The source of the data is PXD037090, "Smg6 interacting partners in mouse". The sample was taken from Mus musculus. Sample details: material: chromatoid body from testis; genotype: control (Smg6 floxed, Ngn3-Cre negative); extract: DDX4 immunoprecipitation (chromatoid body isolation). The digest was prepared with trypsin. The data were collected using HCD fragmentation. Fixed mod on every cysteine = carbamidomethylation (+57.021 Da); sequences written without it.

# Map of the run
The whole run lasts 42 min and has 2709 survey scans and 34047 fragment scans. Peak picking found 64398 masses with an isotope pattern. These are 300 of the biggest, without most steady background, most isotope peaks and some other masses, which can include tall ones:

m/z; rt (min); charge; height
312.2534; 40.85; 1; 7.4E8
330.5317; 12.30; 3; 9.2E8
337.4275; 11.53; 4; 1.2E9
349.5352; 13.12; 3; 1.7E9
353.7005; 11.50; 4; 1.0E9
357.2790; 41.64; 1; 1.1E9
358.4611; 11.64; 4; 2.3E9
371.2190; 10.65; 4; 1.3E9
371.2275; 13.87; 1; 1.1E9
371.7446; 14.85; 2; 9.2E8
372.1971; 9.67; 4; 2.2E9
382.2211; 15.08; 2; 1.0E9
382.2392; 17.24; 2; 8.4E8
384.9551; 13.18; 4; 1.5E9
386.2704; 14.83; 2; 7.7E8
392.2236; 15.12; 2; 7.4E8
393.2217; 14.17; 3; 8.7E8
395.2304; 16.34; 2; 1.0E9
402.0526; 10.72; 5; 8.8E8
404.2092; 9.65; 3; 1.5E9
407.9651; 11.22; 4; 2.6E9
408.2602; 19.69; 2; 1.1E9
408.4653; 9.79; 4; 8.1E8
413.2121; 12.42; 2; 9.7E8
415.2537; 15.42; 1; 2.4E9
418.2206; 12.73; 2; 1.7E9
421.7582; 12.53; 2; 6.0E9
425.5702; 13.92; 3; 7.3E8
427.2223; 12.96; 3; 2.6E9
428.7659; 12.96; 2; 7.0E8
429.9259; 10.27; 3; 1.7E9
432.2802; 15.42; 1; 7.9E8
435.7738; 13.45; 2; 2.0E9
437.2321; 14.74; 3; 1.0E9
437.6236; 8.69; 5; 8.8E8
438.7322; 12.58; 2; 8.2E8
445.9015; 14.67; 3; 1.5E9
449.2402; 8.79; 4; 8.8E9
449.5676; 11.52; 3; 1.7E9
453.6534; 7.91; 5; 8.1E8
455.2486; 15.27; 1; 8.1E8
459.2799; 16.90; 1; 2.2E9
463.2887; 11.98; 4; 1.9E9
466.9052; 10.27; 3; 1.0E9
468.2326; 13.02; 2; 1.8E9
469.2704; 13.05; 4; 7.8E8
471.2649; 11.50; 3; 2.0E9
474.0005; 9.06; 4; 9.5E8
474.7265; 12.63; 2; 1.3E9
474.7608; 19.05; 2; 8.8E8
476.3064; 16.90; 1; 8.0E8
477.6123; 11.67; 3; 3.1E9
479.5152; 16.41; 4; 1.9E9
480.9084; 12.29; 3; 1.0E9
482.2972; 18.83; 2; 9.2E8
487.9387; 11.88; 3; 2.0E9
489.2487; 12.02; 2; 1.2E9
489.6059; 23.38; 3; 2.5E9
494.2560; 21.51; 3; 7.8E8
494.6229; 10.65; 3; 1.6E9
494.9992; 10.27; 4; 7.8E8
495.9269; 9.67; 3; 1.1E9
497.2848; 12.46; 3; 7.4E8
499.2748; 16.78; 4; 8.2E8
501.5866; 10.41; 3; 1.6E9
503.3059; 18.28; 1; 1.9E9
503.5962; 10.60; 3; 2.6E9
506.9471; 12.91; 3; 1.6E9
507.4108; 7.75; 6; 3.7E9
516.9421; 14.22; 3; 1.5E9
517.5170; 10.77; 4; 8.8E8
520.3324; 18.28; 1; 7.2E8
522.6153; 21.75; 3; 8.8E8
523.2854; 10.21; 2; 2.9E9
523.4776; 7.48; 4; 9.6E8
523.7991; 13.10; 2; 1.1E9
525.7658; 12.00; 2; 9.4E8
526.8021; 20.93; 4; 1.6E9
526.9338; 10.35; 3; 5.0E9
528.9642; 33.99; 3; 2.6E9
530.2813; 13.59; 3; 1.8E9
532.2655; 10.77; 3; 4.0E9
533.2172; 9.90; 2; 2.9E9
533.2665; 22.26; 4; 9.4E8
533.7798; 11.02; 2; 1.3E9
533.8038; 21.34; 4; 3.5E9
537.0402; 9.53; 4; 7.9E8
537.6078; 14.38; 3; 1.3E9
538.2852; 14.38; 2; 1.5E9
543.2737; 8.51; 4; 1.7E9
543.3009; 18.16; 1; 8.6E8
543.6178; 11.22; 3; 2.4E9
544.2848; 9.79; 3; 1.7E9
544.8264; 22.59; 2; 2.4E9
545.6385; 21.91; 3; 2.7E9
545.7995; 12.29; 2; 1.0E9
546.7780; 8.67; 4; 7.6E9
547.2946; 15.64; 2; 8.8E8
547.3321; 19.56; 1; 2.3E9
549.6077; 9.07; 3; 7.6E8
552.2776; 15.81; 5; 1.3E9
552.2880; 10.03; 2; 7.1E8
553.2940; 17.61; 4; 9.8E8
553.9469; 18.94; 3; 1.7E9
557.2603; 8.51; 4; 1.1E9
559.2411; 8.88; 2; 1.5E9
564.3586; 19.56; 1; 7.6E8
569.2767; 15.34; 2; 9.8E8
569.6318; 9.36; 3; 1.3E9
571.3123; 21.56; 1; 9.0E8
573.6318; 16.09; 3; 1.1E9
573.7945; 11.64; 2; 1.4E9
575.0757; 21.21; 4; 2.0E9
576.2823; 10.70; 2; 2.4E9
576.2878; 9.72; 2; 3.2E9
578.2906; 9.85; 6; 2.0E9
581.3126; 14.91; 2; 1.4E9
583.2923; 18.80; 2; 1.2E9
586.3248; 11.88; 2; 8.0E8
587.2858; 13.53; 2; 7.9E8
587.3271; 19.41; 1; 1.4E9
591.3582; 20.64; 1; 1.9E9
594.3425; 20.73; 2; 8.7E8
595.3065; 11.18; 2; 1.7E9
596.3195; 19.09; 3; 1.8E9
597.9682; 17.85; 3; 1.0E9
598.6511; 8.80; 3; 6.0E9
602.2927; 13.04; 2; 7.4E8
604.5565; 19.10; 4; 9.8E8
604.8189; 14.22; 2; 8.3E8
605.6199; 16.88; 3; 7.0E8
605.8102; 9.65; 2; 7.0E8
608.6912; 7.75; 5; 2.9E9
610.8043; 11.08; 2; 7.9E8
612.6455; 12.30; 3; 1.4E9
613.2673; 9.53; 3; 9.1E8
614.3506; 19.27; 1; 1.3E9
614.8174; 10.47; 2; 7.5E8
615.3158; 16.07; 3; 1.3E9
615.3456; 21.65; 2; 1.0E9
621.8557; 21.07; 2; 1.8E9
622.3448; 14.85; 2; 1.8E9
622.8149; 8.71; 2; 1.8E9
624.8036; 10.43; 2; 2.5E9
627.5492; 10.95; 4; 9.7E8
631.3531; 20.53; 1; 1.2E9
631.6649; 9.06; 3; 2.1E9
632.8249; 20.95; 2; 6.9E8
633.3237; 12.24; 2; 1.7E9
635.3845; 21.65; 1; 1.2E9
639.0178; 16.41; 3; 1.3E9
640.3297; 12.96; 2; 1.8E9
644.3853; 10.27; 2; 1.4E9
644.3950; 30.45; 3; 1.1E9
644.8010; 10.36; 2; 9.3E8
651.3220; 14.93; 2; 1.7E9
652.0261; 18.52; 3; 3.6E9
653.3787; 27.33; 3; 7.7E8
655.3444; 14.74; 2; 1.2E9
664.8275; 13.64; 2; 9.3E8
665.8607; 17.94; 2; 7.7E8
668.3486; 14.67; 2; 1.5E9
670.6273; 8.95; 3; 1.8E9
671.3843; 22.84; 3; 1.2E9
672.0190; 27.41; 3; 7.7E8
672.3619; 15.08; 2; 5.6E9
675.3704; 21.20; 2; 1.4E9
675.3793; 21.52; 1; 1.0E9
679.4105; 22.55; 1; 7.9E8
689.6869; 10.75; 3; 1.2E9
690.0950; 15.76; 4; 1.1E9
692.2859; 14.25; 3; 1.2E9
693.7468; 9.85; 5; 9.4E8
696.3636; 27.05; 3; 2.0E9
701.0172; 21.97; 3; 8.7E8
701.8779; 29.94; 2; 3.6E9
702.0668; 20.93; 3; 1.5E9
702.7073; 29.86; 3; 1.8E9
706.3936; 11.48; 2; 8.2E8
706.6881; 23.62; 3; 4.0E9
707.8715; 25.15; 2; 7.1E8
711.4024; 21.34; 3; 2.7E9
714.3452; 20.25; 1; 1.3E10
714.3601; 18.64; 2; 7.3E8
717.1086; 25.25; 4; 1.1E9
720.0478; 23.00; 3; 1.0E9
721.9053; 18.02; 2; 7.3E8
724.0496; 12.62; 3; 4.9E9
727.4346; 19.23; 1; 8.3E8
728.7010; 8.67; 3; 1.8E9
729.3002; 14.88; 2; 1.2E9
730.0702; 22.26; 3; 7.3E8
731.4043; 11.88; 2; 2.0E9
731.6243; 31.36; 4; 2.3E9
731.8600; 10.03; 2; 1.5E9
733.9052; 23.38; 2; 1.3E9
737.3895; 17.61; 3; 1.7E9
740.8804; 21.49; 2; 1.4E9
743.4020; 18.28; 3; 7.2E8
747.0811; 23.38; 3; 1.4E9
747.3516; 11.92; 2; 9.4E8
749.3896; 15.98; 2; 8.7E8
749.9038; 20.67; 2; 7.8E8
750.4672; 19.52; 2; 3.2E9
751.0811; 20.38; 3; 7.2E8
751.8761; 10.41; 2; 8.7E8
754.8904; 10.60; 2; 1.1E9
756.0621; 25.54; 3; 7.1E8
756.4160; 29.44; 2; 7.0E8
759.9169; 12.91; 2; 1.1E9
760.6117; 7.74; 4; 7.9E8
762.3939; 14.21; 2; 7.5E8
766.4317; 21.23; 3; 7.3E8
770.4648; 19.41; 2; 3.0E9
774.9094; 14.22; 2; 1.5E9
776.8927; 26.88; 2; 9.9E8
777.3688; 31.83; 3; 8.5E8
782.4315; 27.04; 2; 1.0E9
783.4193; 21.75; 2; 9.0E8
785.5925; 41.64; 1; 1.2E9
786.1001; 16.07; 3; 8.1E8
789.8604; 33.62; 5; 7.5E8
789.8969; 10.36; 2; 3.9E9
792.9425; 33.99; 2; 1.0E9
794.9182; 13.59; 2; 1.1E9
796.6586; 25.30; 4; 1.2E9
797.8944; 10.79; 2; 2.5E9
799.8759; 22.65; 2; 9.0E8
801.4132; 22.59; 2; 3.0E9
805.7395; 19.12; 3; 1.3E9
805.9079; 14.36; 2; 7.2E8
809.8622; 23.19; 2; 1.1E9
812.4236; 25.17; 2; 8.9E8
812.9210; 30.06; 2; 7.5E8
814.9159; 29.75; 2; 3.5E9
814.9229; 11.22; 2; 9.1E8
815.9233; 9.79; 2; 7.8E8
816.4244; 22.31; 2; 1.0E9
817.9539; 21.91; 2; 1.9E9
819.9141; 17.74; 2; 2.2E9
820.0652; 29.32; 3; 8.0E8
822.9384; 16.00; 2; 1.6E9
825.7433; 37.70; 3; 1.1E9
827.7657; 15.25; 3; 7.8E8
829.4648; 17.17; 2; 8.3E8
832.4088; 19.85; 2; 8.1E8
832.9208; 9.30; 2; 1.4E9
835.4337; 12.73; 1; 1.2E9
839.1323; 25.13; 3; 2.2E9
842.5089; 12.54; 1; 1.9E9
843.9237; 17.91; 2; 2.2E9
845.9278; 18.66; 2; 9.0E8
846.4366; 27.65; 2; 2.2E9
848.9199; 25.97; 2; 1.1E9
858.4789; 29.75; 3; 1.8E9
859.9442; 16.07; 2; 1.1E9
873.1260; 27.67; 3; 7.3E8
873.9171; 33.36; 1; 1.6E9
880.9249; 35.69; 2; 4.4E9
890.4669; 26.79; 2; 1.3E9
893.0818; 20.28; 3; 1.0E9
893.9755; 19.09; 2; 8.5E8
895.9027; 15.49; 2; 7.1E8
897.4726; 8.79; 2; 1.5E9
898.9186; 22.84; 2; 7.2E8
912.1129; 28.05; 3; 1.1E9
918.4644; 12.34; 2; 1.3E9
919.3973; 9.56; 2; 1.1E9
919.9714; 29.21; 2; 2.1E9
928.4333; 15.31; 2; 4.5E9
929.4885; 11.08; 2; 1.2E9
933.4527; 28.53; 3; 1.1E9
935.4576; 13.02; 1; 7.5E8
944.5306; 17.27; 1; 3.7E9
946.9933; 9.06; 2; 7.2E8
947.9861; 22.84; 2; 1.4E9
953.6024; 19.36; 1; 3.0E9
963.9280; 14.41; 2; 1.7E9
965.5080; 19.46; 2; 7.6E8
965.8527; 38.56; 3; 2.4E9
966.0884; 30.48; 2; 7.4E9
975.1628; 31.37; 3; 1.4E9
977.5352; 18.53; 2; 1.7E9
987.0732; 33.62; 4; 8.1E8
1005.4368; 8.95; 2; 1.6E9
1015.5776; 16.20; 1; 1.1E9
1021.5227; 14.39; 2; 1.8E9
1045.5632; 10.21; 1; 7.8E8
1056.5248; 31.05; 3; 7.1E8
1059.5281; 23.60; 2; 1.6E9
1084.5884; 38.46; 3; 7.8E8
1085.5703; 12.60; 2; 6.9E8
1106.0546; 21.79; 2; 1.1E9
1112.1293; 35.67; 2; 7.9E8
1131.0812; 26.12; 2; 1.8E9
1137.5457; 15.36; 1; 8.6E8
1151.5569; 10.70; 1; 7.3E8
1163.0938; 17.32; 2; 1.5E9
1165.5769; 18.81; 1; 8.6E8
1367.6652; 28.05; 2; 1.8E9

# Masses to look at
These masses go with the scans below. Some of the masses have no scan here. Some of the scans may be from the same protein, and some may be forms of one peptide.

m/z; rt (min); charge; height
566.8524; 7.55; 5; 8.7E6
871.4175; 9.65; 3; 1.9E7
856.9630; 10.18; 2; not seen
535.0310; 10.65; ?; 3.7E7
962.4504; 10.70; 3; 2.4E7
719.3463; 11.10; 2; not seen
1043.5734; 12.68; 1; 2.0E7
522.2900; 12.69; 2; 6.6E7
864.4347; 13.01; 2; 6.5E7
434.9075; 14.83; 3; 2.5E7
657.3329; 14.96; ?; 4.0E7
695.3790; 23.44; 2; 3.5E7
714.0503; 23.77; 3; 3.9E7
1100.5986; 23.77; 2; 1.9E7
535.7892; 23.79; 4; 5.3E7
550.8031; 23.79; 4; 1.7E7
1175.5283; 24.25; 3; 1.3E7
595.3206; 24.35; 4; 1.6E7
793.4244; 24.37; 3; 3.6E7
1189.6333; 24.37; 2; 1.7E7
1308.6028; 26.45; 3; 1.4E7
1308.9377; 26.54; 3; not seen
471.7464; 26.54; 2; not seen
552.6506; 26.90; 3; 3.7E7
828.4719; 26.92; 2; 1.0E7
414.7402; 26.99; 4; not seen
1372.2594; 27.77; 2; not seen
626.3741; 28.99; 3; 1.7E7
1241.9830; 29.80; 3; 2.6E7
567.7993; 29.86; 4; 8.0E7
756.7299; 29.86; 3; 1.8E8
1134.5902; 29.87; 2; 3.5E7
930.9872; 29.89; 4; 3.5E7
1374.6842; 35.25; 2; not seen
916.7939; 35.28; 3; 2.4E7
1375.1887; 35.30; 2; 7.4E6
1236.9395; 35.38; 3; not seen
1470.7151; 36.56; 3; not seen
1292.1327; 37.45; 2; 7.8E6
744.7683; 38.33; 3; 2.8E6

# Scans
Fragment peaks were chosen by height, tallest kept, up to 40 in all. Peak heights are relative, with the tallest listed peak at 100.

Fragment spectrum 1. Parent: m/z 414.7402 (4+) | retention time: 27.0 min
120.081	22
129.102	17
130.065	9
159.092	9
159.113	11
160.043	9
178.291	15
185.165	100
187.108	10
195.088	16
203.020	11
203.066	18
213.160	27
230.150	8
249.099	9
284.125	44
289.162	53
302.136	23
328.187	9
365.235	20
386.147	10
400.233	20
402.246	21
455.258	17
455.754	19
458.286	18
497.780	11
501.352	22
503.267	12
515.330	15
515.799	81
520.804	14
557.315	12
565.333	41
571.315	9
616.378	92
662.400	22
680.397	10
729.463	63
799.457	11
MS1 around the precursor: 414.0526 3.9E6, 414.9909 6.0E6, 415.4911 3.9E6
Marked peaks: 289.162 = y3, 402.246 = y4, 515.330 = y5, 662.400 = y6, 799.457 = y7, 400.233 = y7++, 520.804 = y9++, 230.150 = b2, 503.267 = b4, 497.780 = b8++, 571.315 = b9++, 455.754 = y8-NH3++, 120.081 = imm(F), 159.092 = imm(W)
Putative peptide: TKWSLLQHFLLGGR
Confidence: firm
Also possible: none
From: Probable C-mannosyltransferase DPY19L2 (Dpy19l2, P0CW70)

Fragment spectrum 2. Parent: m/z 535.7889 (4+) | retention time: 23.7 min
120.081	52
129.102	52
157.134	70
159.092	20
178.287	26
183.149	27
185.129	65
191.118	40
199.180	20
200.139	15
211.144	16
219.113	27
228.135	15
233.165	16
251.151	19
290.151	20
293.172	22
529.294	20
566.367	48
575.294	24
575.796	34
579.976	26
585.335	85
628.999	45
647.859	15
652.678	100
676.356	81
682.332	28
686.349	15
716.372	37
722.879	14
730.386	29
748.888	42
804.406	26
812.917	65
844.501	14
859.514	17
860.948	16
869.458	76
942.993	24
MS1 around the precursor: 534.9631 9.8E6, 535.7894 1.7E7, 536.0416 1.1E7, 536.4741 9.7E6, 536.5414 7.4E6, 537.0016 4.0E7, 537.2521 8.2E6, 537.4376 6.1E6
Marked peaks: 585.335 = y5, 293.172 = y5++, 716.372 = y6, 647.859 = y10++, 748.888 = y12++, 812.917 = y13++, 869.458 = y14++, 579.976 = y14+++, 942.993 = y15++, 628.999 = y15+++, 652.678 = y16+++, 676.356 = y17+++, 185.129 = b2, 129.102 = y1-H2O, 804.406 = y13-NH3++, 860.948 = y14-NH3++, 157.134 = a2, 183.149 = int(PI-CO), 191.118 = int(AF-CO), 200.139 = int(IN-CO), 211.144 = int(PI), 219.113 = int(AF), 228.135 = int(IN), 290.151 = int(AAF), 120.081 = imm(F)
Putative peptide: IAAFLQSDRFFKMPINNK
Confidence: firm
Also possible: none
From: Glutathione S-transferase Mu 5 (Gstm5, P48774)

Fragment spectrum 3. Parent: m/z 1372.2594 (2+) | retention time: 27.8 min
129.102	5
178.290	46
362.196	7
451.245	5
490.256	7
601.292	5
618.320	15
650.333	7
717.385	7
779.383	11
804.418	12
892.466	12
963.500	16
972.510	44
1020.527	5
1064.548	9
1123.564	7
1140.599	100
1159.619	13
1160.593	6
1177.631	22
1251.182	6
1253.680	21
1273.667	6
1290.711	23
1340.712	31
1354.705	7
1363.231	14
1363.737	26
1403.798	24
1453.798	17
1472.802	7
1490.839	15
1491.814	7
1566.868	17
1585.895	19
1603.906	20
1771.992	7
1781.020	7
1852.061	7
Marked peaks: 490.256 = y4, 618.320 = y5, 717.385 = y6, 804.418 = y7, 972.510 = y9, 1140.599 = y11, 1253.680 = y12, 1340.712 = y13, 1453.798 = y14, 1566.868 = y15, 1781.020 = y17, 1852.061 = y18, 1251.182 = y24++, 451.245 = b4, 650.333 = b6, 779.383 = b7, 892.466 = b8, 963.500 = b9, 1064.548 = b10, 1177.631 = b11, 1290.711 = b12, 1403.798 = b13, 1490.839 = b14, 1603.906 = b15, 1771.992 = b17, 129.102 = y1-H2O, 601.292 = y5-NH3, 1123.564 = y11-NH3, 362.196 = b3-H2O, 1159.619 = b11-H2O, 1160.593 = b11-NH3, 1273.667 = b12-NH3, 1472.802 = b14-H2O, 1585.895 = b15-H2O, 1363.231 = precursor-H2O++, 1363.737 = precursor-NH3++
Putative peptide: NKHAAQELATLLLSLPAPASVQQQSK
Confidence: firm
Also possible: none
From: E3 ubiquitin-protein ligase UBR4 (Ubr4, A2AN08)

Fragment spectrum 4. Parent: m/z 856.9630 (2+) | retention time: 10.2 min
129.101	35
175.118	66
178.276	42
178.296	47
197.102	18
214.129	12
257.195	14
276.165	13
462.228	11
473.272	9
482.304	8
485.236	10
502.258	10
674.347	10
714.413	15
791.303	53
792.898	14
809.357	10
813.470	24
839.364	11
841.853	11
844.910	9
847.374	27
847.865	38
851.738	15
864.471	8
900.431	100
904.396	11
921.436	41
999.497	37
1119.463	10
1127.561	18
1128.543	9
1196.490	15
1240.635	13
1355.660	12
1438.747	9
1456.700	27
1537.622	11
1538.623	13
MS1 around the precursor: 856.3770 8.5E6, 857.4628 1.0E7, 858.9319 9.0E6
Marked peaks: 175.118 = y1, 276.165 = y2, 502.258 = y4, 674.347 = y6, 900.431 = y8, 999.497 = y9, 1127.561 = y10, 1240.635 = y11, 1355.660 = y12, 1456.700 = y13, 792.898 = y14++, 257.195 = b2, 473.272 = b4, 714.413 = b6, 813.470 = b7, 485.236 = y4-NH3
Putative peptide: KKTDLQVPETAPETR
Confidence: firm
Also possible: none
From: Telomere-associated protein RIF1 (Rif1, Q6PR54)

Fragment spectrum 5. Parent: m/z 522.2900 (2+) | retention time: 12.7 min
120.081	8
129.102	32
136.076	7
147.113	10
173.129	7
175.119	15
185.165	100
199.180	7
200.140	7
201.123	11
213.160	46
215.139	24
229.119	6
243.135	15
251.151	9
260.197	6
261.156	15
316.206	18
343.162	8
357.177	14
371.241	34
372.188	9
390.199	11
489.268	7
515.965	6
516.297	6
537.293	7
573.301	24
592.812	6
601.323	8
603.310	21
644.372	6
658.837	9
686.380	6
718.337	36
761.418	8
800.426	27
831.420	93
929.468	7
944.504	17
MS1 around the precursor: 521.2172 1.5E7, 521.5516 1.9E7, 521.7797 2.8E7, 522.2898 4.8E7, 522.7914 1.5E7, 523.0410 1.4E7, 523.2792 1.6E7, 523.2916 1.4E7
Marked peaks: 147.113 = y1, 261.156 = y2, 390.199 = y3, 489.268 = y4, 603.310 = y5, 718.337 = y6, 831.420 = y7, 944.504 = y8, 213.160 = b2, 129.102 = y1-H2O, 372.188 = y3-H2O, 185.165 = a2, 201.123 = int(LD-CO), 229.119 = int(LD), 343.162 = int(LDN)
Putative peptide: VLLDNVENK
Confidence: firm
Also possible: none
From: Ubiquitin carboxyl-terminal hydrolase 7 (Usp7, Q6A4J8)
Probably co-isolated: LENISDPVR (2+, m/z 521.78): 175.119 = y1, 243.135 = b2, 357.177 = b3, 371.241 = y3, 573.301 = y5, 686.380 = y6, 800.426 = y7, 929.468 = y8

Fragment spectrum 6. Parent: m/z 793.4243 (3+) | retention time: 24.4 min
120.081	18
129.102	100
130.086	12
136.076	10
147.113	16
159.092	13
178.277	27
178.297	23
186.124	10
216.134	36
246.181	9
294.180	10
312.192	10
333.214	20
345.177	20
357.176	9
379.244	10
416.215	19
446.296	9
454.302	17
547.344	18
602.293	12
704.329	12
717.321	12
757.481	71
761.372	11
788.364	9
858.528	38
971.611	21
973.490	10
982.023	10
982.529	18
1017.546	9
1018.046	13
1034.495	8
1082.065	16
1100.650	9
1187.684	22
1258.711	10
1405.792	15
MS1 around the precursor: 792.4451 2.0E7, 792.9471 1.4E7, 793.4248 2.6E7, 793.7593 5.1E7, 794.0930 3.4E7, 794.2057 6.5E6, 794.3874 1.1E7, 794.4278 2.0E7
Marked peaks: 147.113 = y1, 246.181 = y2, 333.214 = y3, 446.296 = y4, 547.344 = y5, 757.481 = y7, 379.244 = y7++, 858.528 = y8, 971.611 = y9, 1100.650 = y10, 1187.684 = y11, 1258.711 = y12, 1405.792 = y13, 982.023 = y18++, 1017.546 = y19++, 1082.065 = y20++, 216.134 = b2, 345.177 = b3, 416.215 = b4, 602.293 = b5, 717.321 = b6, 788.364 = b7, 704.329 = b13++, 129.102 = y1-H2O, 130.086 = y1-NH3, 186.124 = int(GK), 294.180 = int(ITP-H2O), 312.192 = int(ITP), 120.081 = imm(F), 159.092 = imm(W), 982.529 = y18++ isotope, 1018.046 = y19++ isotope
Putative peptide: SKEAWDAGKFASEITPITISVK
Confidence: firm
Also possible: none
From: Acetyl-CoA acetyltransferase, mitochondrial (Acat1, Q8QZT1)

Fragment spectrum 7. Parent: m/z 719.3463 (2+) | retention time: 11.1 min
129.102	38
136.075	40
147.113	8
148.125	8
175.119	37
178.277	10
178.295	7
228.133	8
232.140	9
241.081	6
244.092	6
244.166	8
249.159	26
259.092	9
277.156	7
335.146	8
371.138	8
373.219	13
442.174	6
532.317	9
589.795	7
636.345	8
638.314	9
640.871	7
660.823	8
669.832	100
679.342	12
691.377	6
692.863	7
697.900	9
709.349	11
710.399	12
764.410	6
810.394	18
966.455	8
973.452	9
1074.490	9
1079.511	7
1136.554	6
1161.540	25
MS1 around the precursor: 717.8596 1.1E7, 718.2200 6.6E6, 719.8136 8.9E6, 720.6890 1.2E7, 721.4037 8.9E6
Marked peaks: 175.119 = y1, 638.314 = y6, 709.349 = y7, 810.394 = y8, 973.452 = y9, 1074.490 = y10, 1161.540 = y11, 277.156 = b2, 249.159 = a2, 136.075 = imm(Y)
Putative peptide: YLSTYTATSSTSR
Confidence: firm
Also possible: none
From: Myb-related protein A (Mybl1, P51960)

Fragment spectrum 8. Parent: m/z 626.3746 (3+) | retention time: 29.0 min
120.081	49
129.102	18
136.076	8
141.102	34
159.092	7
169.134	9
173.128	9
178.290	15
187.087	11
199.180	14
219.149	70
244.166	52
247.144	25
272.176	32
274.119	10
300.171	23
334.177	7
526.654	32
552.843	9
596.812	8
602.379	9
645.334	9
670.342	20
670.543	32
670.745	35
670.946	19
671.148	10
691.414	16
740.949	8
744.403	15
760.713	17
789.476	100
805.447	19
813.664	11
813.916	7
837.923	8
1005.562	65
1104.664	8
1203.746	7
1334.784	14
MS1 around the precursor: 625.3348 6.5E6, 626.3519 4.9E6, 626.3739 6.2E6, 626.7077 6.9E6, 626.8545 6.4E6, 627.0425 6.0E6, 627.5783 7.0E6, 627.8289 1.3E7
Marked peaks: 244.166 = y2, 691.414 = y12++, 740.949 = y13++, 789.476 = y14++, 526.654 = y14+++, 300.171 = b2, 129.102 = y1-H2O, 272.176 = a2, 159.092 = imm(W)
Putative peptide: LWPVEITRVPLVVMPK
Confidence: good
Also possible: none
From: Cilia- and flagella-associated protein 70 (Cfap70, D3YVL2)

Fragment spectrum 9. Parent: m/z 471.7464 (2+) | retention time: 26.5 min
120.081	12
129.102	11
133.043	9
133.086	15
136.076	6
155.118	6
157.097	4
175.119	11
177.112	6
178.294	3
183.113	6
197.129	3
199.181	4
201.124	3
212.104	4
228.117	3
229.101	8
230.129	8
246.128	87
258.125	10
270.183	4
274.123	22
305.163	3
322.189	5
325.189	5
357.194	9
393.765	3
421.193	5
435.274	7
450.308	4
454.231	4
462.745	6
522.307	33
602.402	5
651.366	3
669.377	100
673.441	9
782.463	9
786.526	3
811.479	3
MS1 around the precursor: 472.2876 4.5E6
Marked peaks: 175.119 = y1, 322.189 = y2, 435.274 = y3, 522.307 = y4, 669.377 = y5, 782.463 = y6, 274.123 = b2, 421.193 = b3, 305.163 = y2-NH3, 651.366 = y5-H2O, 133.043 = a1, 246.128 = a2, 462.745 = precursor-H2O++, 183.113 = int(SL-H2O), 201.124 = int(SL), 120.081 = imm(F)
Putative peptide: CLFSLFR
Confidence: firm
Also possible: none
From: Cilia- and flagella-associated protein 70 (Cfap70, D3YVL2)

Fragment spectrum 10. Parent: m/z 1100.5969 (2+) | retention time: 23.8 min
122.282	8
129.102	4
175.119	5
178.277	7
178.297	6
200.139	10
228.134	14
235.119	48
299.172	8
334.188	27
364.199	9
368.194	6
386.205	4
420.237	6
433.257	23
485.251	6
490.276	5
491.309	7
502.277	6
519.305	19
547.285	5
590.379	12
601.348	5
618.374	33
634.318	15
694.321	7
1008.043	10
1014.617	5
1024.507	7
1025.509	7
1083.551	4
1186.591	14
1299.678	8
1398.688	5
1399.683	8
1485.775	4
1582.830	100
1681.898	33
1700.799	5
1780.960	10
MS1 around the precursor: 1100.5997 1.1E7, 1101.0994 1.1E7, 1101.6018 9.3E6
Marked peaks: 175.119 = y1, 1186.591 = y10, 1299.678 = y11, 1485.775 = y13, 1582.830 = y14, 1681.898 = y15, 1780.960 = y16, 1008.043 = y18++, 420.237 = b4, 519.305 = b5, 618.374 = b6, 1014.617 = b10, 502.277 = b5-NH3, 601.348 = b6-NH3, 491.309 = a5, 590.379 = a6, 235.119 = int(PH), 334.188 = int(PHV), 433.257 = int(PHVV)
Putative peptide: GKPHVVPSVLPATFYTPFSR
Confidence: good
Also possible: none
From: Alpha-N-acetylgalactosaminide alpha-2,6-sialyltransferase 2 (St6galnac2, C0J8I2)
Probably co-isolated: NLASLSDVCTINYISGNTQK (2+, m/z 1099.54): 228.134 = b2, 299.172 = b3, 386.205 = b4, 547.285 = y5, 634.318 = y6, 1024.507 = y9

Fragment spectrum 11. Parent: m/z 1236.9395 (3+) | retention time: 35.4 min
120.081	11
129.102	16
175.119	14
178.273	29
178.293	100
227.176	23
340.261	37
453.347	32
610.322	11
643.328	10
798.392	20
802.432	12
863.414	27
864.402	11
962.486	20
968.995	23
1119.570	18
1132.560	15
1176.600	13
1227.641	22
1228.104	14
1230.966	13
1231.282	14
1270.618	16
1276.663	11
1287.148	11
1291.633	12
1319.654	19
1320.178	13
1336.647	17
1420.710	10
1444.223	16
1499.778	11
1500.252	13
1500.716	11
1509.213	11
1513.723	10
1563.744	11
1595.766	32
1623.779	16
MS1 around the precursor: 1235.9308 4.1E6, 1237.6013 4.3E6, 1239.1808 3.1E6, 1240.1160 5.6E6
Marked peaks: 1119.570 = y10, 1595.766 = y14, 798.392 = y14++, 227.176 = b2, 340.261 = b3, 453.347 = b4, 129.102 = y1-H2O, 1231.282 = precursor-NH3+++, 610.322 = int(PGLENV)
Putative peptide: ILLLLPGLENVEMMDESSEPYSESTENSQLNVK
Confidence: tentative
Also possible: none
From: Telomere-associated protein RIF1 (Rif1, Q6PR54), if the peptide is right

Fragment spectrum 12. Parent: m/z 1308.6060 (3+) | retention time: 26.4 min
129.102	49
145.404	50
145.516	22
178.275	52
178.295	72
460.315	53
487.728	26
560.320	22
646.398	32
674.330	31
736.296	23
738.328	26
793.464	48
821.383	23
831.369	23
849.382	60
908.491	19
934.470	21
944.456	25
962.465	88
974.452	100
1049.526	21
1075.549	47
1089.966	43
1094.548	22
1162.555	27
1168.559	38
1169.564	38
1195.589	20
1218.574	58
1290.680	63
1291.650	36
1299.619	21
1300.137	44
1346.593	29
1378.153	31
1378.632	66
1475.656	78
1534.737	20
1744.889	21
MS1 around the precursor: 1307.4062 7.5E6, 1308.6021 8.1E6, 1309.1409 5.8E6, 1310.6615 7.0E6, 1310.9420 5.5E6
Marked peaks: 974.452 = y8, 487.728 = y8++, 1218.574 = y10, 1475.656 = y12, 738.328 = y12++, 1089.966 = y18++, 1378.153 = y24++, 1168.559 = b9, 1534.737 = b13, 1744.889 = b15, 1169.564 = b9 isotope
Putative peptide: FMKEPPYFQPPTAPLPQNGCFPCPFPCQAQQSR picked at isotope +1
Confidence: tentative
Also possible: none
From: Alpha-N-acetylgalactosaminide alpha-2,6-sialyltransferase 2 (St6galnac2, C0J8I2), if the peptide is right

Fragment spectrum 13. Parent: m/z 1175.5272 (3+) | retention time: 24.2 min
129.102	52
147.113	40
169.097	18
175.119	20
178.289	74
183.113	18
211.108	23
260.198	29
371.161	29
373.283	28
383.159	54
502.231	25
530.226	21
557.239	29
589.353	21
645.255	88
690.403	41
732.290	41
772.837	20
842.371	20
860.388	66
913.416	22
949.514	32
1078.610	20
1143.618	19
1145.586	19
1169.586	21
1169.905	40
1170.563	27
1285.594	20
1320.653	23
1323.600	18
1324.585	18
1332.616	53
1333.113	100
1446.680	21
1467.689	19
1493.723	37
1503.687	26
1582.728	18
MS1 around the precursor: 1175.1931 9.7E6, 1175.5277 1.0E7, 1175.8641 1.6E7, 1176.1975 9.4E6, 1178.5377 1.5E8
Marked peaks: no assignments
Putative peptide: unknown

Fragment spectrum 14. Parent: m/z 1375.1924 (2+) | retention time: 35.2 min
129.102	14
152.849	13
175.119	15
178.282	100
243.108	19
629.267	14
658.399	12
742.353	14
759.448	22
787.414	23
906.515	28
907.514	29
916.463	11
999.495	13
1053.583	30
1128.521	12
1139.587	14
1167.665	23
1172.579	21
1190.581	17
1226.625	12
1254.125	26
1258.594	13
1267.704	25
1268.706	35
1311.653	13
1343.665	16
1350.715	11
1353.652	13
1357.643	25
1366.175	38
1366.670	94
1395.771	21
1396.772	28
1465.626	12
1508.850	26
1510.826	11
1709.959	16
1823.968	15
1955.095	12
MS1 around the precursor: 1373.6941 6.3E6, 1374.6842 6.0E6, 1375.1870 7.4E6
Marked peaks: 658.399 = y5, 759.448 = y6, 906.515 = y7, 1053.583 = y8, 1267.704 = y10, 1395.771 = y11, 1508.850 = y12, 243.108 = b2, 129.102 = y1-H2O, 1366.175 = precursor-NH3++, 907.514 = y7 isotope, 1268.706 = y10 isotope, 1366.670 = precursor-NH3++ isotope, 1396.772 = y11 isotope
Putative peptide: NQGATCYMNSLLQTLFFTNQLRK picked at isotope +1
Confidence: tentative
Also possible: NQGATCYMN(deam)SLLQTLFFTNQLRK (speculative)
A deamidated peptide is hard to tell from a heavier isotope of the unmodified one.
From: Ubiquitin carboxyl-terminal hydrolase 7 (Usp7, Q6A4J8)

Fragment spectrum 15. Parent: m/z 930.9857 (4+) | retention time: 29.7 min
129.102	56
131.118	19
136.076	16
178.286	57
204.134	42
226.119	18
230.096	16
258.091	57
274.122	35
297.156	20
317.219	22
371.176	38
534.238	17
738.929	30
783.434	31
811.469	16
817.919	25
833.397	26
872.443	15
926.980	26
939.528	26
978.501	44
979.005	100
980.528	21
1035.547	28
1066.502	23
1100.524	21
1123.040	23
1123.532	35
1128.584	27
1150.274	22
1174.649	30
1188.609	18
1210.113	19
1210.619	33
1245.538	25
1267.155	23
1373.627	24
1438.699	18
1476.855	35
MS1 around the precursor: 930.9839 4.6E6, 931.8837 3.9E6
Marked peaks: 204.134 = y2, 317.219 = y3, 811.469 = y7, 939.528 = y8, 1476.855 = y13, 738.929 = y13++, 1174.649 = y20++, 783.434 = y20+++, 274.122 = b2, 1245.538 = b10, 1373.627 = b11, 1066.502 = b17++, 1123.040 = b18++, 129.102 = y1-H2O, 297.156 = int(PAQ), 136.076 = imm(Y), 1123.532 = b18++ isotope
Putative peptide: LCYNSNHENLKPQYLEQLPAQLKQFSLFLGK
Confidence: good
Also possible: none
From: Glutathione S-transferase Mu 5 (Gstm5, P48774)

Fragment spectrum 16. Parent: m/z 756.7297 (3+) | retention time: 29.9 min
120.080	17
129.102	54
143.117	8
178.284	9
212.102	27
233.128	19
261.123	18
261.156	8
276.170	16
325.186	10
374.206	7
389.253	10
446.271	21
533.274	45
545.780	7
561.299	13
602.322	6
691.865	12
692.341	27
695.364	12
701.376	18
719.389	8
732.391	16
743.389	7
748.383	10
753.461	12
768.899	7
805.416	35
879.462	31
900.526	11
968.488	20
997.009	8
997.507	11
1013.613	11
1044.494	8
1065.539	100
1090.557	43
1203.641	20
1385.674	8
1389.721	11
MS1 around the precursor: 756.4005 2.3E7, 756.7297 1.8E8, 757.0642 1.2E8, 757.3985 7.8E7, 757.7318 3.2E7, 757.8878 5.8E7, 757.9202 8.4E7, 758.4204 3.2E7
Marked peaks: 261.156 = y2, 446.271 = y4, 561.299 = y5, 692.341 = y6, 805.416 = y7, 968.488 = y8, 1065.539 = y9, 533.274 = y9++, 1389.721 = y12, 695.364 = y12++, 768.899 = y13++, 997.009 = y17++, 276.170 = b2, 389.253 = b3, 732.391 = b6, 879.462 = b7, 1090.557 = b9, 545.780 = b9++, 1203.641 = b10, 602.322 = b10++, 129.102 = y1-H2O, 212.102 = int(PN), 233.128 = int(PY-CO), 261.123 = int(PY), 325.186 = int(PNL), 374.206 = int(LPY), 120.080 = imm(F), 997.507 = y17++ isotope
Putative peptide: FKLDLDFPNLPYLMDGKNK
Confidence: firm
Also possible: none
From: Glutathione S-transferase Mu 5 (Gstm5, P48774)

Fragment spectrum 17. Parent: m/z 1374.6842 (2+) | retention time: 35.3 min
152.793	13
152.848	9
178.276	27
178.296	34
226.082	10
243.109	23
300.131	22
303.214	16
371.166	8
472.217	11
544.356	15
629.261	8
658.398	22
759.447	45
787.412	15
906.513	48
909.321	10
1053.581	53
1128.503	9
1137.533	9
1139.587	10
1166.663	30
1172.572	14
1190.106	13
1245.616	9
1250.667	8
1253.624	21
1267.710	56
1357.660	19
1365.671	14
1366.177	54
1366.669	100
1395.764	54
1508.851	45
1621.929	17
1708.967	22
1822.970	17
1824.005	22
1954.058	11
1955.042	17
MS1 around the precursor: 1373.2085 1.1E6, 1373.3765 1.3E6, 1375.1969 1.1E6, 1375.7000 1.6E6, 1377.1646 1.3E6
Marked peaks: 303.214 = y2, 544.356 = y4, 658.398 = y5, 759.447 = y6, 906.513 = y7, 1053.581 = y8, 1166.663 = y9, 1267.710 = y10, 1395.764 = y11, 1508.851 = y12, 1621.929 = y13, 1708.967 = y14, 1954.058 = y16, 1253.624 = y21++, 243.109 = b2, 300.131 = b3, 371.166 = b4, 472.217 = b5, 226.082 = b2-NH3, 909.321 = b8-NH3, 1365.671 = precursor-H2O++, 1366.177 = precursor-NH3++, 1366.669 = precursor-NH3++ isotope
Putative peptide: NQGATCYMNSLLQTLFFTNQLRK
Confidence: firm
Also possible: none
From: Ubiquitin carboxyl-terminal hydrolase 7 (Usp7, Q6A4J8)

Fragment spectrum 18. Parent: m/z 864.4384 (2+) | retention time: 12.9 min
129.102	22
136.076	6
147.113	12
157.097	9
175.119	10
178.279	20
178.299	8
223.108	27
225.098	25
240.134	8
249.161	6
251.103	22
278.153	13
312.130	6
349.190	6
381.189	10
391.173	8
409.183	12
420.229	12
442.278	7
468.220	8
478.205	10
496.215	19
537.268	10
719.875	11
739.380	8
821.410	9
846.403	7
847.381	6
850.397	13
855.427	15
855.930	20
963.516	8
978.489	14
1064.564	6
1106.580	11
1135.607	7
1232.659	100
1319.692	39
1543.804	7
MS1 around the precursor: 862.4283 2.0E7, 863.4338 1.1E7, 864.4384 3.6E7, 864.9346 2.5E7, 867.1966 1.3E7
Marked peaks: 175.119 = y1, 442.278 = y4, 963.516 = y9, 1064.564 = y10, 1135.607 = y11, 1232.659 = y12, 1319.692 = y13, 1543.804 = y15, 409.183 = b4, 496.215 = b5, 719.875 = y14-H2O++, 391.173 = b4-H2O, 478.205 = b5-H2O, 157.097 = a2, 381.189 = a4, 468.220 = a5, 855.427 = precursor-H2O++, 855.930 = precursor-NH3++, 225.098 = int(SH), 312.130 = int(SHS), 136.076 = imm(Y)
Putative peptide: SPSHSPATSASYIGPIR
Confidence: firm
Also possible: none
From: Alpha-N-acetylgalactosaminide alpha-2,6-sialyltransferase 2 (St6galnac2, C0J8I2)
Probably co-isolated: SYIEEKKSDLDAAMK (2+, m/z 864.43): 147.113 = y1, 251.103 = b2, 278.153 = y2, 349.190 = y3, 420.229 = y4, 850.397 = y8, 978.489 = y9, 1106.580 = y10

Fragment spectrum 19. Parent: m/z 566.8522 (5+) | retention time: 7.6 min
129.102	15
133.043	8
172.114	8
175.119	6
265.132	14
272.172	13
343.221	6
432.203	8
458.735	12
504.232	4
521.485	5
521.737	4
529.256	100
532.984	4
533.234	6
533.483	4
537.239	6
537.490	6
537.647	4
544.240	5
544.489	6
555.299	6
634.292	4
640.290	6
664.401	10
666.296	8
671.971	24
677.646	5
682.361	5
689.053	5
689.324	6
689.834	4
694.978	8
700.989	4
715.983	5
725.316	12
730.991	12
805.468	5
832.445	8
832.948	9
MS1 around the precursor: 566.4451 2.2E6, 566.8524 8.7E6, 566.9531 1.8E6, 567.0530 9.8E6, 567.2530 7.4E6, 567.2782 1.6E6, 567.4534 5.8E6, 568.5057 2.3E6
Marked peaks: 175.119 = y1, 272.172 = y2, 432.203 = y3, 529.256 = y4, 265.132 = y4++, 689.324 = b11++, 671.971 = b17+++, 725.316 = b18+++, 640.290 = y5-NH3, 555.299 = b5-NH3, 133.043 = imm(C(cam))
Putative peptide: KLLCGHHKCENPCHAGNCQPCPR
Confidence: good
Also possible: none
From: Nuclear transcription factor, X-box binding-like 1 (Nfxl1, E9Q8I7)

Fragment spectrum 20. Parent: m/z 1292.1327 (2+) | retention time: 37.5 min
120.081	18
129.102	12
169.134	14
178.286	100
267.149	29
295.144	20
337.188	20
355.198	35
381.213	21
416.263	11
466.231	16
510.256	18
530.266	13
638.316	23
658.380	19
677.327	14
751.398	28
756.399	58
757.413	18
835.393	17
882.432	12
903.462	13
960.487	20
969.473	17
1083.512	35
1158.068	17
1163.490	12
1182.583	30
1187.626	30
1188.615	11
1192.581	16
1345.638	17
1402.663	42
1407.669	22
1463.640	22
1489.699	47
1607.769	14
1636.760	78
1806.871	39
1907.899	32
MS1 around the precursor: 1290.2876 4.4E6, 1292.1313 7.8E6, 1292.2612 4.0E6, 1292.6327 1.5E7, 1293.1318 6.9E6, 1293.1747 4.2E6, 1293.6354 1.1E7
Marked peaks: 416.263 = y3, 756.399 = y6, 903.462 = y7, 960.487 = y8, 1192.581 = y10, 1407.669 = y12, 1607.769 = y14, 1182.583 = y21-H2O++, 1907.899 = b18-NH3, 120.081 = imm(F)
Putative peptide: NSSLAEFVQSLSQTMGFPQDQIR
Confidence: good
Also possible: none
From: Ubiquitin carboxyl-terminal hydrolase 7 (Usp7, Q6A4J8)

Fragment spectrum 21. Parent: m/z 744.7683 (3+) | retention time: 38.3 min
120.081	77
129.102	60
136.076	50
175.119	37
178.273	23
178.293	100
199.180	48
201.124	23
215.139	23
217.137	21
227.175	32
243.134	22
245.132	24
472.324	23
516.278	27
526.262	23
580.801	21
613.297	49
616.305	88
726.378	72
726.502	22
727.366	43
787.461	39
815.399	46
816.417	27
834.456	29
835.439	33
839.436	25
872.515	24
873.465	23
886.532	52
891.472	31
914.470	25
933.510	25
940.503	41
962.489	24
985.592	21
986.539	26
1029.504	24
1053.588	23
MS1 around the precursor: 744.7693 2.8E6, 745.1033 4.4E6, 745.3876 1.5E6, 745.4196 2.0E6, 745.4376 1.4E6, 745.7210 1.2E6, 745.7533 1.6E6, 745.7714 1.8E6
Marked peaks: 175.119 = y1, 526.262 = y4, 613.297 = y5, 726.378 = y6, 940.503 = y8, 1053.588 = y9, 227.175 = b2, 199.180 = a2, 136.076 = imm(Y)
Putative peptide: LIDSVPLTNLLLTLLSTSYR
Confidence: good
Also possible: none
From: E3 ubiquitin-protein ligase UBR4 (Ubr4, A2AN08)
Probably co-isolated: MLIAMVDVIFADVAQPDQTR (3+, m/z 745.05): 245.132 = b2, 616.305 = y5, 815.399 = y7, 914.470 = y8, 986.539 = b9

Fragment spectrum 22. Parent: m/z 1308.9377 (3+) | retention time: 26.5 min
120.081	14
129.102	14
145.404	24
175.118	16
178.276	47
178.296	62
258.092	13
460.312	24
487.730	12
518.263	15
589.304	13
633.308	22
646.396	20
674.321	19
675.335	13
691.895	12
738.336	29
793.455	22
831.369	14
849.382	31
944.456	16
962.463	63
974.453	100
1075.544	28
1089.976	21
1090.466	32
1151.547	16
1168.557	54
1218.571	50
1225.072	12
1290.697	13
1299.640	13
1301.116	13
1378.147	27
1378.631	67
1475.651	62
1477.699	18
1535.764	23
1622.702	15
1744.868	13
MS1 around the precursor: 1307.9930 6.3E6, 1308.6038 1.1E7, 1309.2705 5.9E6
Marked peaks: 175.118 = y1, 518.263 = y4, 589.304 = y5, 974.453 = y8, 487.730 = y8++, 1218.571 = y10, 1475.651 = y12, 738.336 = y12++, 1622.702 = y13, 1090.466 = y18++, 1378.631 = y24++, 633.308 = b5, 1168.557 = b9, 1744.868 = b15, 1151.547 = b20++, 1225.072 = b21++, 258.092 = int(PC), 120.081 = imm(F)
Putative peptide: FMKEPPYFQPPTAPLPQN(deam)GCFPCPFPCQAQQSR picked at isotope +1
Confidence: fair
Also possible: none
From: Alpha-N-acetylgalactosaminide alpha-2,6-sialyltransferase 2 (St6galnac2, C0J8I2), if the peptide is right

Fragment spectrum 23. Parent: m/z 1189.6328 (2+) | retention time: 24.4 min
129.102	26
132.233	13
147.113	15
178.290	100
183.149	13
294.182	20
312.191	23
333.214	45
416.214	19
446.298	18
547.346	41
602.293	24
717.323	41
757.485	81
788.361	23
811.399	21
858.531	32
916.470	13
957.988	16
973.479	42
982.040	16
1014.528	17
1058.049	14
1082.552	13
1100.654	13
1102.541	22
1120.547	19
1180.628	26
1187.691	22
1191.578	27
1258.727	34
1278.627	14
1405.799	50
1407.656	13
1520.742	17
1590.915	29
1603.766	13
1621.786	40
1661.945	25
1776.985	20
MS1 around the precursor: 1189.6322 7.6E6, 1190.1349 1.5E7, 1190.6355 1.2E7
Same neutral mass as scan 6, in a different charge state and at about the same time. Recurring here: that scan's y5, y7, y8, y10, y11, y12, y13 and y18++.
Marked peaks: 147.113 = y1, 333.214 = y3, 446.298 = y4, 547.346 = y5, 757.485 = y7, 858.531 = y8, 1100.654 = y10, 1187.691 = y11, 1258.727 = y12, 1405.799 = y13, 1590.915 = y15, 1661.945 = y16, 1776.985 = y17, 982.040 = y18++, 416.214 = b4, 602.293 = b5, 717.323 = b6, 788.361 = b7, 973.479 = b9, 1120.547 = b10, 1191.578 = b11, 1278.627 = b12, 1407.656 = b13, 1520.742 = b14, 1621.786 = b15, 811.399 = b15++, 916.470 = b17++, 129.102 = y1-H2O, 1102.541 = b10-H2O, 1603.766 = b15-H2O, 957.988 = b18-H2O++, 1014.528 = b19-H2O++, 1058.049 = b20-H2O++, 1180.628 = precursor-H2O++, 294.182 = int(ITP-H2O), 312.191 = int(ITP)
Putative peptide: SKEAWDAGKFASEITPITISVK
Confidence: firm
Also possible: none
From: Acetyl-CoA acetyltransferase, mitochondrial (Acat1, Q8QZT1)

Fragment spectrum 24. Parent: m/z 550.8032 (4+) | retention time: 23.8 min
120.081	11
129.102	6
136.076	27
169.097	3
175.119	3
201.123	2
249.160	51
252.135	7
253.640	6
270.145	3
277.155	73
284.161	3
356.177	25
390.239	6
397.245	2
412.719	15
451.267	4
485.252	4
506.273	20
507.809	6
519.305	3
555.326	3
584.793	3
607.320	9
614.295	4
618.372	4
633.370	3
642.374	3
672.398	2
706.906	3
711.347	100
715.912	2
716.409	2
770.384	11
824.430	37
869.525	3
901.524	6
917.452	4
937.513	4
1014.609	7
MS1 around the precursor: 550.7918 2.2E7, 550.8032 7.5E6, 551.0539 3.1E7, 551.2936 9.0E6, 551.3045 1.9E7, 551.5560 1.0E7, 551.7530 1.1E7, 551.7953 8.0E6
The same neutral mass as scan 10, at another charge and at about the same time. Shared peaks include that scan's b5, b6, b10 and y1.
Marked peaks: 175.119 = y1, 506.273 = y4, 253.640 = y4++, 607.320 = y5, 770.384 = y6, 917.452 = y7, 519.305 = b5, 618.372 = b6, 901.524 = b9, 451.267 = b9++, 1014.609 = b10, 507.809 = b10++, 642.374 = b13++, 715.912 = b14++, 584.793 = y10-H2O++, 169.097 = b2-NH3, 633.370 = b13-H2O++, 706.906 = b14-H2O++, 252.135 = int(PAT-H2O), 270.145 = int(PAT), 284.161 = int(VPS), 397.245 = int(PSVL), 120.081 = imm(F), 136.076 = imm(Y), 716.409 = b14++ isotope
Putative peptide: GKPHVVPSVLPATFYTPFSR
Confidence: good
Also possible: none
From: Alpha-N-acetylgalactosaminide alpha-2,6-sialyltransferase 2 (St6galnac2, C0J8I2)
Probably co-isolated: YLLPEYFR (2+, m/z 550.79): 277.155 = b2, 390.239 = b3, 485.252 = y3, 614.295 = y4, 711.347 = y5, 824.430 = y6, 937.513 = y7

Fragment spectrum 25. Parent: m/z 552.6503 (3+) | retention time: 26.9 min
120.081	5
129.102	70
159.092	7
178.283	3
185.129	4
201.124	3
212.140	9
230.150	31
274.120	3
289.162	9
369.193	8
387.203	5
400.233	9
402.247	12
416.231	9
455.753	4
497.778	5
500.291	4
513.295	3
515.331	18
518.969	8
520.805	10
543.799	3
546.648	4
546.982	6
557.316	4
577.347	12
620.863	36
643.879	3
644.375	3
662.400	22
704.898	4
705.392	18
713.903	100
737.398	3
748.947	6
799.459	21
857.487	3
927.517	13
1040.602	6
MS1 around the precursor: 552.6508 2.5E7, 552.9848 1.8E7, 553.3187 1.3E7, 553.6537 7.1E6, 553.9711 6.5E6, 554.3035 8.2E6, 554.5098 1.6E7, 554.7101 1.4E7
The same neutral mass as scan 1, at another charge and at about the same time. The peaks in common include that scan's b8++, y3, y4, y5, y6, y7, y7++ and y9++.
Marked peaks: 289.162 = y3, 402.247 = y4, 515.331 = y5, 662.400 = y6, 799.459 = y7, 400.233 = y7++, 927.517 = y8, 1040.602 = y9, 520.805 = y9++, 577.347 = y10++, 620.863 = y11++, 713.903 = y12++, 518.969 = y13+++, 230.150 = b2, 416.231 = b3, 857.487 = b7, 497.778 = b8++, 455.753 = y8-NH3++, 704.898 = y12-H2O++, 705.392 = y12-NH3++, 212.140 = b2-H2O, 546.648 = precursor-H2O+++, 546.982 = precursor-NH3+++, 201.124 = int(SL), 274.120 = int(WS), 369.193 = int(WSL-H2O), 387.203 = int(WSL), 500.291 = int(WSLL), 120.081 = imm(F), 159.092 = imm(W)
Putative peptide: TKWSLLQHFLLGGR
Confidence: firm
Also possible: none
From: Probable C-mannosyltransferase DPY19L2 (Dpy19l2, P0CW70)

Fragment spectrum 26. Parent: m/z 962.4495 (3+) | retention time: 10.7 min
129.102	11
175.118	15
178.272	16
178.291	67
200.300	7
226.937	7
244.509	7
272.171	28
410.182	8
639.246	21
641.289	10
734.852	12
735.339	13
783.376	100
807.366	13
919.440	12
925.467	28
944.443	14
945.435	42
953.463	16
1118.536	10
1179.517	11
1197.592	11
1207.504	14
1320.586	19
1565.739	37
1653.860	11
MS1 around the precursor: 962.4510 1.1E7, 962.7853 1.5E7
Marked peaks: 175.118 = y1, 925.467 = y9, 1197.592 = y13, 734.852 = y16++, 1565.739 = y17, 783.376 = y17++, 410.182 = b4, 639.246 = b6, 1207.504 = b11, 1320.586 = b12, 945.435 = b19++, 1179.517 = a11
Putative peptide: SNHADNPTNQQLPPSSGGSAPSPSPSPTR
Confidence: good
Also possible: none
From: Alpha-N-acetylgalactosaminide alpha-2,6-sialyltransferase 2 (St6galnac2, C0J8I2)

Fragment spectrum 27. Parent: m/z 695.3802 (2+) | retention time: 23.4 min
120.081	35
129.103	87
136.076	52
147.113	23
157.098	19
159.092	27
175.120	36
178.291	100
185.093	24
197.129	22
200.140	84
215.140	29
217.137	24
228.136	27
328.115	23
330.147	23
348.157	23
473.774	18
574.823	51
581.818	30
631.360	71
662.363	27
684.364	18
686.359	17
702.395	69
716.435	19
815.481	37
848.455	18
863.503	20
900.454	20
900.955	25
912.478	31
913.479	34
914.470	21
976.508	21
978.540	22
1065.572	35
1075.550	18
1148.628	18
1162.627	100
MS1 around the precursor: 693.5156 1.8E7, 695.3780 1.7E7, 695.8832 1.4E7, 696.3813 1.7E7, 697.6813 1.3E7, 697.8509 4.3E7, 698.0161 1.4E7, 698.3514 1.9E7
Marked peaks: 175.120 = y1, 631.360 = y5, 702.395 = y6, 815.481 = y7, 978.540 = y8, 1065.572 = y9, 1162.627 = y10, 581.818 = y10++, 228.136 = b2, 200.140 = a2, 157.098 = int(PS-CO), 185.093 = int(PS), 197.129 = int(VP), 330.147 = int(PSY-H2O), 348.157 = int(PSY), 136.076 = imm(Y)
Putative peptide: NIPSYIAPYVPR
Confidence: firm
Also possible: none
From: Alpha-N-acetylgalactosaminide alpha-2,6-sialyltransferase 2 (St6galnac2, C0J8I2)

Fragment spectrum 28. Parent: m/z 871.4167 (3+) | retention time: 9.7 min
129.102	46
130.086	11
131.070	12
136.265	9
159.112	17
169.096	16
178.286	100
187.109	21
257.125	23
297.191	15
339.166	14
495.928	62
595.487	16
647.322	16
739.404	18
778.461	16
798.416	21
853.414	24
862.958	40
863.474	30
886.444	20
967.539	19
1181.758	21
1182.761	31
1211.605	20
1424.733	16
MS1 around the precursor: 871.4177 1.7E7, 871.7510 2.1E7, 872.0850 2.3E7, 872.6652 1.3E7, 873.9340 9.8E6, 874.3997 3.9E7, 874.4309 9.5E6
Marked peaks: no assignments
Putative peptide: no confident match

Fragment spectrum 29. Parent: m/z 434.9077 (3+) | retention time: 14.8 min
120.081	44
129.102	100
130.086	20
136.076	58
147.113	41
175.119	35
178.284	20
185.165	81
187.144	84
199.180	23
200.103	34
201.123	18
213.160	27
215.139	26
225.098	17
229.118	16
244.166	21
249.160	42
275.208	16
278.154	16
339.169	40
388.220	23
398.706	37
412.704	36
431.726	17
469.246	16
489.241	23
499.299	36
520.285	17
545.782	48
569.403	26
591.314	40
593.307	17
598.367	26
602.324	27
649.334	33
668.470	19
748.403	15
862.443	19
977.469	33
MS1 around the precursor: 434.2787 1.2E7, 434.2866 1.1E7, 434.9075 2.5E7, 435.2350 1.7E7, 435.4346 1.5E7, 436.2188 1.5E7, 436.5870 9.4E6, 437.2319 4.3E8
Compared with scan 5, the neutral mass is about 259.14 Da heavier. Recurring here: scan 5's b2 and y1. Shifted by that mass: that scan's y3 to 649.334 (y5 here), y4 to 748.403 (y6 here), y5 to 862.443 (y7 here), y6 to 977.469 (y8 here).
Marked peaks: 147.113 = y1, 278.154 = y2, 649.334 = y5, 748.403 = y6, 862.443 = y7, 431.726 = y7++, 977.469 = y8, 489.241 = y8++, 545.782 = y9++, 602.324 = y10++, 213.160 = b2, 129.102 = y1-H2O, 130.086 = y1-NH3, 185.165 = a2
Putative peptide: VLLDNVENKMK
Confidence: firm
Also possible: none
From: Ubiquitin carboxyl-terminal hydrolase 7 (Usp7, Q6A4J8)

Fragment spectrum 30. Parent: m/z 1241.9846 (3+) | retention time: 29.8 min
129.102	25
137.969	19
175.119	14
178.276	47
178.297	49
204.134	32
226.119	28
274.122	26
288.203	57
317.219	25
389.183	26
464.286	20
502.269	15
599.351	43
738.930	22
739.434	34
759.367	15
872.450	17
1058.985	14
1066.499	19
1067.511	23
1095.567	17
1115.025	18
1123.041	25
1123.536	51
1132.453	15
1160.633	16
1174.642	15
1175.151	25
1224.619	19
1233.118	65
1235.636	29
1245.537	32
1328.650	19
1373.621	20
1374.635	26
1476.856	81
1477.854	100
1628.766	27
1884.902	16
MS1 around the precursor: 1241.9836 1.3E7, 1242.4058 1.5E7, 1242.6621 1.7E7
Marked peaks: 204.134 = y2, 317.219 = y3, 464.286 = y4, 1476.856 = y13, 738.930 = y13++, 1174.642 = y20++, 274.122 = b2, 1132.453 = b9, 1245.537 = b10, 1373.621 = b11, 1066.499 = b17++, 1123.041 = b18++, 129.102 = y1-H2O, 389.183 = int(PQY), 502.269 = int(PQYL), 759.367 = int(PQYLEQ), 739.434 = y13++ isotope, 1123.536 = b18++ isotope, 1175.151 = y20++ isotope, 1374.635 = b11 isotope, 1477.854 = y13 isotope
Putative peptide: LCYNSNHENLKPQYLEQLPAQLKQFSLFLGK picked at isotope +3
Confidence: good
Also possible: none
From: Glutathione S-transferase Mu 5 (Gstm5, P48774)

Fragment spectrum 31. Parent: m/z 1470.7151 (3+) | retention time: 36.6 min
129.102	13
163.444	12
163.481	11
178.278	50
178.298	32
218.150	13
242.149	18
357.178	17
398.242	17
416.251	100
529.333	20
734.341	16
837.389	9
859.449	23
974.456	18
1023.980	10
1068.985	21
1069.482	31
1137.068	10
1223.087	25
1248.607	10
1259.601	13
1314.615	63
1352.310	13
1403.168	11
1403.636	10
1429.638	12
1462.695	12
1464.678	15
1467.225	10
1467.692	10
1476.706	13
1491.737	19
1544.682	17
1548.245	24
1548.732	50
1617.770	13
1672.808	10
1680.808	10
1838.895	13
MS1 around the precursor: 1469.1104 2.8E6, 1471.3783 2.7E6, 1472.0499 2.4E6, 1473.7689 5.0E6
Marked peaks: 218.150 = y2, 416.251 = y4, 529.333 = y5, 859.449 = y8, 1314.615 = y12, 1429.638 = y13, 1544.682 = y14, 974.456 = y17++, 1023.980 = y18++, 1137.068 = y20++, 1223.087 = y22++, 1680.808 = y30++, 242.149 = b2, 357.178 = b3, 734.341 = b6, 1248.607 = b11, 1476.706 = b13, 1068.985 = b19++, 1548.245 = b27++, 129.102 = y1-H2O, 398.242 = y4-H2O, 1464.678 = precursor-NH3+++, 1069.482 = b19++ isotope
Putative peptide: IQDYDVSLDKALDELMDGDIIVFQKDDPENDNSELPTAK picked at isotope +1
Confidence: good
Also possible: none
From: Ubiquitin carboxyl-terminal hydrolase 7 (Usp7, Q6A4J8)

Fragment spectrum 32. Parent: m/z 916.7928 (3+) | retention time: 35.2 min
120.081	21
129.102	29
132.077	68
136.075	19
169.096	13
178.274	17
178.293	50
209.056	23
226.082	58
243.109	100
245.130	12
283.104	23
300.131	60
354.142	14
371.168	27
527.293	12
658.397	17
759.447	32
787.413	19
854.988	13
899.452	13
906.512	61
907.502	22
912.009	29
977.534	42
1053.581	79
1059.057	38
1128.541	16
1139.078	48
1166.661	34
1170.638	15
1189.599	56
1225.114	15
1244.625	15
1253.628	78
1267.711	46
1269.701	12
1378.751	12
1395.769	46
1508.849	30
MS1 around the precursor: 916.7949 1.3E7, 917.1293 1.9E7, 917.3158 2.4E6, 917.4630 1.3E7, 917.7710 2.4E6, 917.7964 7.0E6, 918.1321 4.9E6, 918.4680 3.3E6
Same neutral mass as scan 17, at another charge and at about the same time. Recurring here: that scan's y6, y7, y8, y9, y10, y11, y12 and y21++.
Marked peaks: 658.397 = y5, 759.447 = y6, 906.512 = y7, 1053.581 = y8, 527.293 = y8++, 1166.661 = y9, 1267.711 = y10, 1395.769 = y11, 1508.849 = y12, 854.988 = y14++, 912.009 = y15++, 977.534 = y16++, 1059.057 = y17++, 1139.078 = y18++, 1189.599 = y19++, 1225.114 = y20++, 1253.628 = y21++, 243.109 = b2, 300.131 = b3, 371.168 = b4, 129.102 = y1-H2O, 1378.751 = y11-NH3, 1244.625 = y21-H2O++, 226.082 = b2-NH3, 283.104 = b3-NH3, 354.142 = b4-NH3, 120.081 = imm(F), 136.075 = imm(Y)
Putative peptide: NQGATCYMNSLLQTLFFTNQLRK
Confidence: firm
Also possible: none
From: Ubiquitin carboxyl-terminal hydrolase 7 (Usp7, Q6A4J8)

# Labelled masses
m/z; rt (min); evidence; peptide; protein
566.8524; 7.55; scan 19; KLLCGHHKCENPCHAGNCQPCPR; Nfxl1
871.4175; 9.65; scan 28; unassigned; -
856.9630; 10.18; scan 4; KKTDLQVPETAPETR; Rif1
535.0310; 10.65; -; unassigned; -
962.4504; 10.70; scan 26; SNHADNPTNQQLPPSSGGSAPSPSPSPTR; St6galnac2
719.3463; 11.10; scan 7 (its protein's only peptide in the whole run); YLSTYTATSSTSR; Mybl1 (rests on one peptide)
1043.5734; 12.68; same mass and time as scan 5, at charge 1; VLLDNVENK; Usp7
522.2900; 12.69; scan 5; VLLDNVENK; Usp7
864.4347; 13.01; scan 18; SPSHSPATSASYIGPIR; St6galnac2
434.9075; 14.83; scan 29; VLLDNVENKMK; Usp7
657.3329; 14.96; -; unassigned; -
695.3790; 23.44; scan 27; NIPSYIAPYVPR; St6galnac2
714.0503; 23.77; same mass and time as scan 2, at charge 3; IAAFLQSDRFFKMPINNK; Gstm5
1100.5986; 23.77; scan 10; GKPHVVPSVLPATFYTPFSR; St6galnac2
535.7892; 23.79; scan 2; IAAFLQSDRFFKMPINNK; Gstm5
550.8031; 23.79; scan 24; GKPHVVPSVLPATFYTPFSR; St6galnac2
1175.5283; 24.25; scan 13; unassigned; -
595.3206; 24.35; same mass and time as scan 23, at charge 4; SKEAWDAGKFASEITPITISVK; Acat1
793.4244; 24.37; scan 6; SKEAWDAGKFASEITPITISVK; Acat1
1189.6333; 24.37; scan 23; SKEAWDAGKFASEITPITISVK; Acat1
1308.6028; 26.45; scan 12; FMKEPPYFQPPTAPLPQNGCFPCPFPCQAQQSR picked at isotope +1 (uncertain); St6galnac2, if the peptide is right
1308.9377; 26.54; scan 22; FMKEPPYFQPPTAPLPQN(deam)GCFPCPFPCQAQQSR picked at isotope +1 (uncertain); St6galnac2, if the peptide is right
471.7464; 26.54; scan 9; CLFSLFR; Cfap70
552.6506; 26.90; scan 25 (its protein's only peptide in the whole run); TKWSLLQHFLLGGR; Dpy19l2 (rests on one peptide)
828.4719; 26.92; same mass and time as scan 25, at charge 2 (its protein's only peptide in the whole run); TKWSLLQHFLLGGR; Dpy19l2 (rests on one peptide)
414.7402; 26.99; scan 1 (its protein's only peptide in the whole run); TKWSLLQHFLLGGR; Dpy19l2 (rests on one peptide)
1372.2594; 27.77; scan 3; NKHAAQELATLLLSLPAPASVQQQSK; Ubr4
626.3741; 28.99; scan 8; LWPVEITRVPLVVMPK; Cfap70
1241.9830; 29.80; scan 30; LCYNSNHENLKPQYLEQLPAQLKQFSLFLGK picked at isotope +3; Gstm5
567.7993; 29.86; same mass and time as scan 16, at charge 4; FKLDLDFPNLPYLMDGKNK; Gstm5
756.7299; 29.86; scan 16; FKLDLDFPNLPYLMDGKNK; Gstm5
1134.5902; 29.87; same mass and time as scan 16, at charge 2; FKLDLDFPNLPYLMDGKNK; Gstm5
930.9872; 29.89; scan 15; LCYNSNHENLKPQYLEQLPAQLKQFSLFLGK; Gstm5
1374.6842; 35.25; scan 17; NQGATCYMNSLLQTLFFTNQLRK; Usp7
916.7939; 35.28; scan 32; NQGATCYMNSLLQTLFFTNQLRK; Usp7
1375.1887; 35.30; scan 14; NQGATCYMNSLLQTLFFTNQLRK picked at isotope +1 (uncertain); Usp7
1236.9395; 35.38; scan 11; ILLLLPGLENVEMMDESSEPYSESTENSQLNVK (uncertain); Rif1, if the peptide is right
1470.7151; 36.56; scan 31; IQDYDVSLDKALDELMDGDIIVFQKDDPENDNSELPTAK picked at isotope +1; Usp7
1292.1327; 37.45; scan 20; NSSLAEFVQSLSQTMGFPQDQIR; Usp7
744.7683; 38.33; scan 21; LIDSVPLTNLLLTLLSTSYR; Ubr4

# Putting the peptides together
- Scans 2, 15, 16 and 30: 3 peptides of Glutathione S-transferase Mu 5 (Gstm5, P48774). These scans cover residues 54-72, 117-147 and 197-214 of its 224 residues.
- Scans 3 and 21: 2 peptides of E3 ubiquitin-protein ligase UBR4 (Ubr4, A2AN08). These scans cover residues 524-543 and 2499-2524 of its 5180 residues.
- Scans 5, 14, 17, 20, 29, 31 and 32: 5 peptides of Ubiquitin carboxyl-terminal hydrolase 7 (Usp7, Q6A4J8). These scans cover residues 219-241, 303-313, 600-622 and 747-785 of its 1103 residues.
- Scans 8 and 9: 2 peptides of Cilia- and flagella-associated protein 70 (Cfap70, D3YVL2). These scans cover residues 306-321 and 377-383 of its 1141 residues.
- Scans 10, 18, 24, 26 and 27: 4 peptides of Alpha-N-acetylgalactosaminide alpha-2,6-sialyltransferase 2 (St6galnac2, C0J8I2). These scans cover residues 21-49, 122-150 and 234-253 of its 289 residues. Scans 12 and 22 may belong here too.